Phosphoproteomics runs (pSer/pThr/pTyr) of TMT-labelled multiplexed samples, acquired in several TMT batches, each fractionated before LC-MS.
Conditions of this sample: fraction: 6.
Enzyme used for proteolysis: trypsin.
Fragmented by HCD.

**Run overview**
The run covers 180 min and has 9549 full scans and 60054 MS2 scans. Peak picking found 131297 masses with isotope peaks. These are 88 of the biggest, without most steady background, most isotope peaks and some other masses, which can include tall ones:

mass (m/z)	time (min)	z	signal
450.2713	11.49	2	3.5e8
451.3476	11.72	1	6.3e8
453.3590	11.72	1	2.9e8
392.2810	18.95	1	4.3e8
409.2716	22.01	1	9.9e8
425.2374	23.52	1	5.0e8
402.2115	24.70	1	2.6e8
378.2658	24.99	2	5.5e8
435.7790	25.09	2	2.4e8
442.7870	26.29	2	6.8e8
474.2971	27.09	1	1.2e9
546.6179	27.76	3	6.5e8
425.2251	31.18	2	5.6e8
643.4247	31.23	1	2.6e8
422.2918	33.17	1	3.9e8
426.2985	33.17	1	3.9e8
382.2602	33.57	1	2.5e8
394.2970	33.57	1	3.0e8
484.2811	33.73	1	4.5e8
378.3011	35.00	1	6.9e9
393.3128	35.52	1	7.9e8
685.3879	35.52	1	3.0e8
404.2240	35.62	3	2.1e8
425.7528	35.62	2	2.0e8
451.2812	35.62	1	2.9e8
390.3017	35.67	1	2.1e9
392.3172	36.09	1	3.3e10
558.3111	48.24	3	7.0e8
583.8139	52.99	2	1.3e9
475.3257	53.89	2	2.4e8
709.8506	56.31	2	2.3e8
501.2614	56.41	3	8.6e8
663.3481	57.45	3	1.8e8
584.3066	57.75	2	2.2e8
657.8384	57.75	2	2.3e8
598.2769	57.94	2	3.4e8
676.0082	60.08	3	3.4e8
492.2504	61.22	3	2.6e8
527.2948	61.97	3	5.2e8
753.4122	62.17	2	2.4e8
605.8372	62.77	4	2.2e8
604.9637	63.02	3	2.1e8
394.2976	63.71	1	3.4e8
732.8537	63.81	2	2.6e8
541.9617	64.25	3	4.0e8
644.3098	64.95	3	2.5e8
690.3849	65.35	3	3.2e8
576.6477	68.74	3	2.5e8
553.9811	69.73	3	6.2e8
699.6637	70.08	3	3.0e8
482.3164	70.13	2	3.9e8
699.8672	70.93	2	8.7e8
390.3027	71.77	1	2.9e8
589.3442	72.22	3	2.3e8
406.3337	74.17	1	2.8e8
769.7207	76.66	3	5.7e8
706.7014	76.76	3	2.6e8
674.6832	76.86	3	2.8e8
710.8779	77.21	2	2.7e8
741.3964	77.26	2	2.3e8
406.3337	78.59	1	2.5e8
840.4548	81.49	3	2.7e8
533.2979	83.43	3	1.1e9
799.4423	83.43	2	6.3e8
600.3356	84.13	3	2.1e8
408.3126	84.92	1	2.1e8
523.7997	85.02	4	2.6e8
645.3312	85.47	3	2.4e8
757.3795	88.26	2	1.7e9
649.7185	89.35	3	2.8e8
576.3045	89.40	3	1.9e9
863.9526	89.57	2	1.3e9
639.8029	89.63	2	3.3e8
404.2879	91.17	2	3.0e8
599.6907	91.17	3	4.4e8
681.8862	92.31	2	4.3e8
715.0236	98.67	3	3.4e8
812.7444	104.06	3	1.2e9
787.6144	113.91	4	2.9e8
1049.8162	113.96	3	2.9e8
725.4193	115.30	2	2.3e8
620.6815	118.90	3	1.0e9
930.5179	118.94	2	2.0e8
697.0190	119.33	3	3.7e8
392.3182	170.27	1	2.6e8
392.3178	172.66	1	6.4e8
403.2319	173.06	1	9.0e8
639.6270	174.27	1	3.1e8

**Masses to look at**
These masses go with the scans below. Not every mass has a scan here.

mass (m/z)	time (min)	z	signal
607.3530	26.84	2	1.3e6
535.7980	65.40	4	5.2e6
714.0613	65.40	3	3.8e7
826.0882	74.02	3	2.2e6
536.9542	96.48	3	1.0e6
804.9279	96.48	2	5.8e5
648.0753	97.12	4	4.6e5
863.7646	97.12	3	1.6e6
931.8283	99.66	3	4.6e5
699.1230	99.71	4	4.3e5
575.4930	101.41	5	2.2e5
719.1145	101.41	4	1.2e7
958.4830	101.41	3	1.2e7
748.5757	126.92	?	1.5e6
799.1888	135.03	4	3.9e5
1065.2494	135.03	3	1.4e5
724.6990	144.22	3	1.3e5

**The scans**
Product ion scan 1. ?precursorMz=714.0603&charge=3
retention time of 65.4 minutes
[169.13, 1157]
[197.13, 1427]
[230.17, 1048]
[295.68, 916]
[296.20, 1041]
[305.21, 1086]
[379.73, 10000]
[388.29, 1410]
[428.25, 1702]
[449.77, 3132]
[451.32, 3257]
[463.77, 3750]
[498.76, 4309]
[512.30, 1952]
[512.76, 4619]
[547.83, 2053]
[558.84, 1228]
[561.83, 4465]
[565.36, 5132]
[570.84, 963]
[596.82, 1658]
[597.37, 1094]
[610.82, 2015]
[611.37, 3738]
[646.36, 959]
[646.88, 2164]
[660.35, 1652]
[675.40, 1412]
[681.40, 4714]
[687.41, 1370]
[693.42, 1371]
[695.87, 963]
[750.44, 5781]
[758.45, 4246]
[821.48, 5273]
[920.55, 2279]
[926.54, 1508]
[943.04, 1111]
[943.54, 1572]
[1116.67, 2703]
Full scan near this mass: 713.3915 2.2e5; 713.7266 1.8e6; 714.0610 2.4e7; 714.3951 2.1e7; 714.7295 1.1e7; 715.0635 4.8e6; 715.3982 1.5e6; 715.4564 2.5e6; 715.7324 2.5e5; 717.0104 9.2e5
Labelled peaks:
- 451.32: y1+
- 565.36: y2+
- 693.42: y3+
- 750.44: y4+
- 821.48: y5+
- 920.55: y6+
- 1116.67: y8+
- 558.84: y8++
- 295.68: b2++
- 512.76: b6++
- 610.82: b8++
- 660.35: b9++
- 695.87: b10++
- 758.45: b4-H3PO4+
- 379.73: b4-H3PO4++
- 428.25: b5-H3PO4++
- 926.54: b6-H3PO4+
- 463.77: b6-H3PO4++
- 512.30: b7-H3PO4++
- 561.83: b8-H3PO4++
- 611.37: b9-H3PO4++
- 646.88: b10-H3PO4++
- 675.40: b11-H3PO4++
- 681.40: precursor-H3PO4+++
- 169.13: PV-CO internal
- 197.13: PV internal
- 296.20: PVV internal
- 305.21: tag ion
Candidate: (+304.21)-REVS(+79.97)PAPVVAGQNK(+304.21), high, 98%

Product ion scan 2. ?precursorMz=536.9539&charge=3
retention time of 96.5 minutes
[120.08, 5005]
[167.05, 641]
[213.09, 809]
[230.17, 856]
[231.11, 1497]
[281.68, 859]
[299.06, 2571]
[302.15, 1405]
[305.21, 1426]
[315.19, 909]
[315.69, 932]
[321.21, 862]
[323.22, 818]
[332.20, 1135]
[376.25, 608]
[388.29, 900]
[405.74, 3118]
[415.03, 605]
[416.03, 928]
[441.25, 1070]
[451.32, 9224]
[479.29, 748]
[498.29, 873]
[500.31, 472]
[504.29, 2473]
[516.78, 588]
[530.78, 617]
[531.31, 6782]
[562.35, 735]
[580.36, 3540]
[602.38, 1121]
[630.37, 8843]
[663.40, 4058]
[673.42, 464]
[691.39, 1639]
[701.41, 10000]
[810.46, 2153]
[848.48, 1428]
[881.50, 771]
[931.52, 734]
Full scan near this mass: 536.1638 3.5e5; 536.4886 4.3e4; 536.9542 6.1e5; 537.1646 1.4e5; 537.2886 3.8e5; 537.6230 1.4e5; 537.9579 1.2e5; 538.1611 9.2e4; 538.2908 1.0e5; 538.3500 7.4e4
Labelled peaks:
- 451.32: y1+
- 580.36: y2+
- 531.31: b2+
- 630.37: b3+
- 701.41: b4+
- 848.48: b5+
- 562.35: y2-H2O+
- 281.68: y2-H2O++
- 663.40: y3-H3PO4+
- 332.20: y3-H3PO4++
- 810.46: y4-H3PO4+
- 405.74: y4-H3PO4++
- 881.50: y5-H3PO4+
- 441.25: y5-H3PO4++
- 931.52: b6-H3PO4+
- 602.38: a3+
- 673.42: a4+
- 504.29: precursor-H3PO4+++
- 120.08: imm F
- 305.21: tag ion
Candidate: (+304.21)-PEVAFT(+79.97)EK(+304.21), high, 99%

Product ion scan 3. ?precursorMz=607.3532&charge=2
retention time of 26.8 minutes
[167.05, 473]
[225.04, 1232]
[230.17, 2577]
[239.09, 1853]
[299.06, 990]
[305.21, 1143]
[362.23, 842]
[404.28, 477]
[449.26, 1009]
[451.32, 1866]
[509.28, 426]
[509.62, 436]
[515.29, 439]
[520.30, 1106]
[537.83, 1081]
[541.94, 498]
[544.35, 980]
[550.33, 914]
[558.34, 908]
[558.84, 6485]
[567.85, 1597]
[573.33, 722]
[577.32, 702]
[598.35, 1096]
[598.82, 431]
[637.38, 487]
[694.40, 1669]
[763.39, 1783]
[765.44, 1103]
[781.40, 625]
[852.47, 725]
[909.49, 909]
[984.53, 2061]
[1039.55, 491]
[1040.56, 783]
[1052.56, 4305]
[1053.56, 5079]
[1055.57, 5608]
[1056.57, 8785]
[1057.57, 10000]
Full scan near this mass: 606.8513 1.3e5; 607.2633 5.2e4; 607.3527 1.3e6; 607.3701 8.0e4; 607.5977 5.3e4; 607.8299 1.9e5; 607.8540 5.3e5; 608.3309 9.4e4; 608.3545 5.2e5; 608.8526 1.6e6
Labelled peaks:
- 451.32: y1+
- 637.38: y3+
- 694.40: y4+
- 765.44: y5+
- 852.47: y6+
- 362.23: b1+
- 449.26: b2+
- 520.30: b3+
- 577.32: b4+
- 763.39: b6+
- 598.35: precursor-H2O++
- 305.21: tag ion
Candidate: (+304.21)-GSAGGEK(+304.21), high, 98%

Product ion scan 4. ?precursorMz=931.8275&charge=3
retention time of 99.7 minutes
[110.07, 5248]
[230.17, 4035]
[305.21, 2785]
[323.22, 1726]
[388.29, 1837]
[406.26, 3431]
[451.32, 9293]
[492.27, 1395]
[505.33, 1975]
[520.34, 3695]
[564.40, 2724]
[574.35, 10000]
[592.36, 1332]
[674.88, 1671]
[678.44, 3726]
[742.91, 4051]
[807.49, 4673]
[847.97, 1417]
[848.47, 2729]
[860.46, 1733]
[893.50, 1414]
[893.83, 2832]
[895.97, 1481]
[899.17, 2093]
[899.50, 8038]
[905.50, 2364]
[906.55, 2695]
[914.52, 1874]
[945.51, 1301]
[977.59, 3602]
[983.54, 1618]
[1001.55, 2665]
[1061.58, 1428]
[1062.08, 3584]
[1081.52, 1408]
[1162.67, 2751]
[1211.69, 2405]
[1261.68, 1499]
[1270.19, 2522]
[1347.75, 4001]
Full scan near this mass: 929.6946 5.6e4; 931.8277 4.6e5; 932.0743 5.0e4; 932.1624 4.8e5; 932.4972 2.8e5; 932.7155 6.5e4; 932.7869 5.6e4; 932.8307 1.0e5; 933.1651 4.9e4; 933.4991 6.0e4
Labelled peaks:
- 451.32: y1+
- 564.40: y2+
- 678.44: y3+
- 807.49: y4+
- 906.55: y5+
- 977.59: y6+
- 1162.67: y8+
- 1347.75: y10+
- 742.91: y11++
- 847.97: y13++
- 1061.58: y18++
- 406.26: b1+
- 505.33: b2+
- 574.35: b3-H3PO4+
- 914.52: b7-H3PO4+
- 1001.55: b8-H3PO4+
- 1081.52: b8-H2O+
- 1211.69: b10-H3PO4+
- 674.88: b11-H3PO4++
- 899.17: precursor-H3PO4+++
- 110.07: imm H
- 305.21: tag ion
- 848.47: y13++ 13C
- 1062.08: y18++ 13C
Candidate: (+304.21)-TVS(+79.97)PGSVSPIHGQGQAVENLK(+304.21), low, 55% or (+304.21)-TVSPGS(+79.97)VSPIHGQGQAVENLK(+304.21), very low, 35%
Positional isomers that this scan does not fully resolve.

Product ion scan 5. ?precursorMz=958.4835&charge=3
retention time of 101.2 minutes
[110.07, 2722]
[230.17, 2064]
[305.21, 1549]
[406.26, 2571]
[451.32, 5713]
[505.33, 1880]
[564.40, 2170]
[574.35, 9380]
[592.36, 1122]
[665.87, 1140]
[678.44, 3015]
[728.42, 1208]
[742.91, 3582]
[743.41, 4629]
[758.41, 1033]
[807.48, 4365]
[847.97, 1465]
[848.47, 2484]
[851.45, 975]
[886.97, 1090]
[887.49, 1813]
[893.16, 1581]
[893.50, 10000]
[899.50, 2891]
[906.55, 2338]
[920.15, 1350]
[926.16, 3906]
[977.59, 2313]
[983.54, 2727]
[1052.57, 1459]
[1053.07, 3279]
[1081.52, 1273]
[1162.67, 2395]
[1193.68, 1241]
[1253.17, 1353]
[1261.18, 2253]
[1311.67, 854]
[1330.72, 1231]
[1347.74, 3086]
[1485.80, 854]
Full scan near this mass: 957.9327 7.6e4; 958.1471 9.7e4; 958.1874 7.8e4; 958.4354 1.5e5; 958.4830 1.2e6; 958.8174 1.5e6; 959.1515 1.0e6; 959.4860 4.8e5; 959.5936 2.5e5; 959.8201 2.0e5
Labelled peaks:
- 451.32: y1+
- 564.40: y2+
- 678.44: y3+
- 807.48: y4+
- 906.55: y5+
- 977.59: y6+
- 1162.67: y8+
- 1347.74: y10+
- 742.91: y11++
- 847.97: y13++
- 406.26: b1+
- 505.33: b2+
- 1330.72: y10-NH3+
- 1052.57: y18-H3PO4++
- 574.35: b3-H3PO4+
- 728.42: b5-H3PO4+
- 1081.52: b8-H3PO4+
- 110.07: imm H
- 305.21: tag ion
- 743.41: y11++ 13C
- 848.47: y13++ 13C
- 1053.07: y18-H3PO4++ 13C
Candidate: (+304.21)-TVS(+79.97)PGSVS(+79.97)PIHGQGQAVENLK(+304.21), medium, 70% or (+304.21)-TVS(+79.97)PGS(+79.97)VSPIHGQGQAVENLK(+304.21), very low, 10% or (+304.21)-TVSPGS(+79.97)VS(+79.97)PIHGQGQAVENLK(+304.21), very low, 10%
Positional isomers that this scan does not fully resolve.

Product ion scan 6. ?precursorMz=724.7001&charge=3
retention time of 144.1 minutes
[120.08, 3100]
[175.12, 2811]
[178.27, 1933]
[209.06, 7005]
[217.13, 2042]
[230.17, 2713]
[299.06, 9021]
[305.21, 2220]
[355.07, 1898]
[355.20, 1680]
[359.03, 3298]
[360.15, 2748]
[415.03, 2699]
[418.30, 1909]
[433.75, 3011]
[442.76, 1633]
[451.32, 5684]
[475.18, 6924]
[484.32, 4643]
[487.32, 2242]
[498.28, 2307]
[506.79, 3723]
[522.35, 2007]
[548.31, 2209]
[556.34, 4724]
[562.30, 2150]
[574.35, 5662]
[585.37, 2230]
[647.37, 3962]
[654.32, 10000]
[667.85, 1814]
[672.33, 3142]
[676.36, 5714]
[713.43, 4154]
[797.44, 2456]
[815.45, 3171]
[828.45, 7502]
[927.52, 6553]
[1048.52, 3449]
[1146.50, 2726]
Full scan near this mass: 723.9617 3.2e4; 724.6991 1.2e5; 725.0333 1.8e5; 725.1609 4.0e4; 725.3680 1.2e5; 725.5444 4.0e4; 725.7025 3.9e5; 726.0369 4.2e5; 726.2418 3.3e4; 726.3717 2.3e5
Labelled peaks:
- 175.12: y1+
- 484.32: y4+
- 585.37: y5+
- 713.43: y6+
- 828.45: y7+
- 927.52: y8+
- 672.33: b3+
- 1146.50: b7+
- 562.30: y10-H2O++
- 487.32: b2-H3PO4+
- 574.35: b3-H3PO4+
- 654.32: b3-H2O+
- 1048.52: b7-H3PO4+
- 360.15: PFD internal
- 475.18: PFDD internal
- 120.08: imm F
- 305.21: tag ion
Candidate: (+304.21)-S(+79.97)LSPFDDVVDQTPVIR, medium, 65% or (+304.21)-SLS(+79.97)PFDDVVDQTPVIR, very low, 25%
Positional isomers that this scan does not fully resolve.

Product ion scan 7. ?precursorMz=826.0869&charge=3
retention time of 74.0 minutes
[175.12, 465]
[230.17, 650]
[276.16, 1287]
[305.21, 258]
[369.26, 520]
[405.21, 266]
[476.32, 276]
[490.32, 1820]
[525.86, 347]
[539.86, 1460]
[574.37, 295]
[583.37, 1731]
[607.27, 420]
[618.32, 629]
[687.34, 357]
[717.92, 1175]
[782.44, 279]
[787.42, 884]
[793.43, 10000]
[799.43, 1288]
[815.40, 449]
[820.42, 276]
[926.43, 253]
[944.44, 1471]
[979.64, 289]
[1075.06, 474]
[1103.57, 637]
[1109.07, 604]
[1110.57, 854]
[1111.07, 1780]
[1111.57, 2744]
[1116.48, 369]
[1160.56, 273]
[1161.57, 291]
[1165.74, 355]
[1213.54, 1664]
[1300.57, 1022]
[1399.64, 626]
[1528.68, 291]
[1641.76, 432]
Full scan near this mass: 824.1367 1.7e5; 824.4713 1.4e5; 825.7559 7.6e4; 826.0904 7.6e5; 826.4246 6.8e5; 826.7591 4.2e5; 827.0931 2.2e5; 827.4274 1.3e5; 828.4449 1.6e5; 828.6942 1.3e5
Labelled peaks:
- 175.12: y1+
- 276.16: y2+
- 405.21: y3+
- 618.32: y5+
- 369.26: b1++
- 979.64: b3+
- 490.32: b3++
- 539.86: b4++
- 1165.74: b5+
- 583.37: b5++
- 717.92: b8++
- 782.44: b9++
- 687.34: y6-H3PO4+
- 815.40: y7-H3PO4+
- 944.44: y8-H3PO4+
- 1116.48: y10-H3PO4+
- 1213.54: y11-H3PO4+
- 607.27: y11-H3PO4++
- 1300.57: y12-H3PO4+
- 1399.64: y13-H3PO4+
- 1528.68: y14-H3PO4+
- 1641.76: y15-H3PO4+
- 574.37: b5-H2O++
- 793.43: precursor-H3PO4+++
- 820.42: precursor-NH3+++
- 305.21: tag ion
Candidate: (+304.21)-K(+304.21)LEVSPGDEQS(+79.97)NVETR, high, 99%

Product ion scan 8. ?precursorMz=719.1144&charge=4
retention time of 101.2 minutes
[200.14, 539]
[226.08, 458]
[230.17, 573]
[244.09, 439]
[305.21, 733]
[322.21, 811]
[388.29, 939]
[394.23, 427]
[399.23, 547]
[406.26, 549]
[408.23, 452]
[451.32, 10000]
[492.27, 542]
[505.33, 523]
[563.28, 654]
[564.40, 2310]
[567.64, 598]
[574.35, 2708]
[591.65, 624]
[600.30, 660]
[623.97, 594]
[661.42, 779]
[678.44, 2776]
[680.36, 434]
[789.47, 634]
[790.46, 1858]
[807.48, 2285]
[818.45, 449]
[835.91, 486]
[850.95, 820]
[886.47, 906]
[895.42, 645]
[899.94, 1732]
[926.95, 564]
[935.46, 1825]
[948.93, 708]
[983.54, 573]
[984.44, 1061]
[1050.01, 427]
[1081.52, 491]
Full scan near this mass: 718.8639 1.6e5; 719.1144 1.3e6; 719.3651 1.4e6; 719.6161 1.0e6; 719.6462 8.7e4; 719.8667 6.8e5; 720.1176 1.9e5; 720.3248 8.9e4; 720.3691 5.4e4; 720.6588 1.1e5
Labelled peaks:
- 451.32: y1+
- 564.40: y2+
- 678.44: y3+
- 807.48: y4+
- 406.26: b1+
- 505.33: b2+
- 948.93: b15++
- 984.44: b16++
- 661.42: y3-NH3+
- 789.47: y4-H2O+
- 790.46: y4-NH3+
- 574.35: b3-H3PO4+
- 895.42: b6-H2O+
- 1081.52: b8-H3PO4+
- 835.91: b14-H3PO4++
- 899.94: b15-H3PO4++
- 935.46: b16-H3PO4++
- 226.08: EN-H2O internal
- 244.09: EN internal
- 305.21: tag ion
Candidate: (+304.21)-TVS(+79.97)PGSVS(+79.97)PIHGQGQAVENLK(+304.21), fairly high, 90% or (+304.21)-TVS(+79.97)PGS(+79.97)VSPIHGQGQAVENLK(+304.21), very low, 5%
Positional isomers that this scan does not fully resolve.

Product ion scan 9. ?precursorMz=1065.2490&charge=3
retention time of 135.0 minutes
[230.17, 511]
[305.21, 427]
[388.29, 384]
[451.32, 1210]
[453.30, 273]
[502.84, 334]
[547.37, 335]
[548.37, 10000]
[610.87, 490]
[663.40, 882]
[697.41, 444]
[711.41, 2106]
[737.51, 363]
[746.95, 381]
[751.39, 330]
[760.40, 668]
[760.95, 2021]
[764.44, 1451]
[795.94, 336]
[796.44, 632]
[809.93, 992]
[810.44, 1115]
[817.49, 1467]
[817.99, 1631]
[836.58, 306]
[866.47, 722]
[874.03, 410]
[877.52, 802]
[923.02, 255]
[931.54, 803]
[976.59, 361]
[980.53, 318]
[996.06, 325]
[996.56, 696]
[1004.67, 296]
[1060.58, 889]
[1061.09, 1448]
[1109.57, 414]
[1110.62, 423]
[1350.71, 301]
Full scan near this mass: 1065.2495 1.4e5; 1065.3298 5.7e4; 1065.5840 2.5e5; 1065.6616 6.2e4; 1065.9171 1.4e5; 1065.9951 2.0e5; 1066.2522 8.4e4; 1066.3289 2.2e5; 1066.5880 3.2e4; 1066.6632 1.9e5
Labelled peaks:
- 451.32: y1+
- 548.37: y2+
- 663.40: y3+
- 764.44: y4+
- 877.52: y5+
- 976.59: y6+
- 737.51: b1+
- 836.58: b2+
- 760.40: b8++
- 809.93: b9++
- 866.47: b10++
- 923.02: b11++
- 980.53: b12++
- 1109.57: b14++
- 453.30: b3-H3PO4++
- 1004.67: b4-H3PO4+
- 502.84: b4-H3PO4++
- 610.87: b6-H3PO4++
- 711.41: b8-H3PO4++
- 751.39: b8-H2O++
- 760.95: b9-H3PO4++
- 817.49: b10-H3PO4++
- 874.03: b11-H3PO4++
- 931.54: b12-H3PO4++
- 996.06: b13-H3PO4++
- 1060.58: b14-H3PO4++
- 305.21: tag ion
- 810.44: b9++ 13C
- 817.99: b10-H3PO4++ 13C
- 996.56: b13-H3PO4++ 13C
- 1061.09: b14-H3PO4++ 13C
Candidate: (+304.21)-K(+304.21)VS(+79.97)VSESNVLLDEEVLTDPK(+304.21), high, 98%

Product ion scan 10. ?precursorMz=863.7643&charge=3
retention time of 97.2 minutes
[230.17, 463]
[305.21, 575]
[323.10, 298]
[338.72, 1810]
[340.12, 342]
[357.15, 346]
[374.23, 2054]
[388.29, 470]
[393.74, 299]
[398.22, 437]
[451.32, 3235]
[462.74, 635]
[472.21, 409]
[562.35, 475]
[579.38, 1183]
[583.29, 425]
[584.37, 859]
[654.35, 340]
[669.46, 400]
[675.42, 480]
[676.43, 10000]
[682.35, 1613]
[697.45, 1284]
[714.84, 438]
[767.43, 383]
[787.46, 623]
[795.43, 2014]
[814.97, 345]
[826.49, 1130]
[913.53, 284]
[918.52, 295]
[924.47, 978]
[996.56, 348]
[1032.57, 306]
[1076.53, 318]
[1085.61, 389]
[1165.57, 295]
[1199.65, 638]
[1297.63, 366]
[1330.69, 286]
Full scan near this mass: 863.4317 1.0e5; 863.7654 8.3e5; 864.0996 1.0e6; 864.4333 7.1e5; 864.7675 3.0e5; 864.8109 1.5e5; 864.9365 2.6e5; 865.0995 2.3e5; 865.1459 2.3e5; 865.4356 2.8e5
Labelled peaks:
- 451.32: y1+
- 579.38: y2+
- 676.43: y3+
- 338.72: y3++
- 918.52: y5+
- 1032.57: y6+
- 472.21: b1+
- 682.35: b3+
- 795.43: b4+
- 924.47: b5+
- 1297.63: b9+
- 562.35: y2-NH3+
- 787.46: y4-NH3+
- 584.37: b3-H3PO4+
- 697.45: b4-H3PO4+
- 826.49: b5-H3PO4+
- 913.53: b6-H3PO4+
- 1085.61: b8-H3PO4+
- 1165.57: b8-H2O+
- 1199.65: b9-H3PO4+
- 1330.69: b10-H3PO4+
- 654.35: a3+
- 767.43: a4+
- 357.15: NNQ internal
- 305.21: tag ion
Candidate: (+304.21)-S(+79.97)PLIESTANMENNQPQK(+304.21), high, 99%

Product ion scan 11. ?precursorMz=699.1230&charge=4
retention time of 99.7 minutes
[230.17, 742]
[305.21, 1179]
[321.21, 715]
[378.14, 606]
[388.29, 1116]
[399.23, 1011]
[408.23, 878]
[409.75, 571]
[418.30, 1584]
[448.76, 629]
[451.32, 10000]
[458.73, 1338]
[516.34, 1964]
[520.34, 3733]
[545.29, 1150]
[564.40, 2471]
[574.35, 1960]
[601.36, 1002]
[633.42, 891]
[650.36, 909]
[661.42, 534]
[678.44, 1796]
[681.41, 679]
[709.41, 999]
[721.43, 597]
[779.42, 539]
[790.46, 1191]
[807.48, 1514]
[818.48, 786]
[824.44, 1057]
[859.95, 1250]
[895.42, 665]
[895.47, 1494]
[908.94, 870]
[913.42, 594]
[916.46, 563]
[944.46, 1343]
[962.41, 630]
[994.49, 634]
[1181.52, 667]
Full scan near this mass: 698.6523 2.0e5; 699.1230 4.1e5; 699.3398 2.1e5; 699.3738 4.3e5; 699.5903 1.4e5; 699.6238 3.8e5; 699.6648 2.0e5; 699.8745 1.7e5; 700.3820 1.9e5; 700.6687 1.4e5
Against scan 8, the neutral mass is about 79.97 Da lighter. The peaks in common include that scan's y1+, y2+, y3+ and y4+. Moved by the same mass, divided by the ion's charge: that scan's b15++ to 908.94, b16++ to 944.46.
Labelled peaks:
- 451.32: y1+
- 564.40: y2+
- 678.44: y3+
- 807.48: y4+
- 913.42: b6+
- 908.94: b15++
- 944.46: b16++
- 661.42: y3-NH3+
- 790.46: y4-NH3+
- 574.35: b3-H3PO4+
- 895.42: b6-H2O+
- 994.49: b7-H2O+
- 859.95: b15-H3PO4++
- 895.47: b16-H3PO4++
- 305.21: tag ion
Candidate: (+304.21)-TVS(+79.97)PGSVSPIHGQGQAVENLK(+304.21), fairly high, 85%

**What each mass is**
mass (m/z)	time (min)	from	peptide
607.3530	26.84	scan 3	(+304.21)-GSAGGEK(+304.21)
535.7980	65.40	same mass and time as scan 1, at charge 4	(+304.21)-REVS(+79.97)PAPVVAGQNK(+304.21)
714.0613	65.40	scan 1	(+304.21)-REVS(+79.97)PAPVVAGQNK(+304.21)
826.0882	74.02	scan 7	(+304.21)-K(+304.21)LEVSPGDEQS(+79.97)NVETR
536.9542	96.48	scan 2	(+304.21)-PEVAFT(+79.97)EK(+304.21)
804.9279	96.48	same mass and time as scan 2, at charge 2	(+304.21)-PEVAFT(+79.97)EK(+304.21)
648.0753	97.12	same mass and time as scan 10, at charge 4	(+304.21)-S(+79.97)PLIESTANMENNQPQK(+304.21)
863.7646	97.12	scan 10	(+304.21)-S(+79.97)PLIESTANMENNQPQK(+304.21)
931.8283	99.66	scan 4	(+304.21)-TVS(+79.97)PGSVSPIHGQGQAVENLK(+304.21) (site uncertain)
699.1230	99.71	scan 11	(+304.21)-TVS(+79.97)PGSVSPIHGQGQAVENLK(+304.21)
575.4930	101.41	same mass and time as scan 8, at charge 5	(+304.21)-TVS(+79.97)PGSVS(+79.97)PIHGQGQAVENLK(+304.21) (site uncertain)
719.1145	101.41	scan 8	(+304.21)-TVS(+79.97)PGSVS(+79.97)PIHGQGQAVENLK(+304.21) (site uncertain)
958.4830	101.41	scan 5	(+304.21)-TVS(+79.97)PGSVS(+79.97)PIHGQGQAVENLK(+304.21) (site uncertain)
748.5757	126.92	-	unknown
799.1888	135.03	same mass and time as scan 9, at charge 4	(+304.21)-K(+304.21)VS(+79.97)VSESNVLLDEEVLTDPK(+304.21)
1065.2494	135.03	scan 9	(+304.21)-K(+304.21)VS(+79.97)VSESNVLLDEEVLTDPK(+304.21)
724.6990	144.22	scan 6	(+304.21)-S(+79.97)LSPFDDVVDQTPVIR (site uncertain)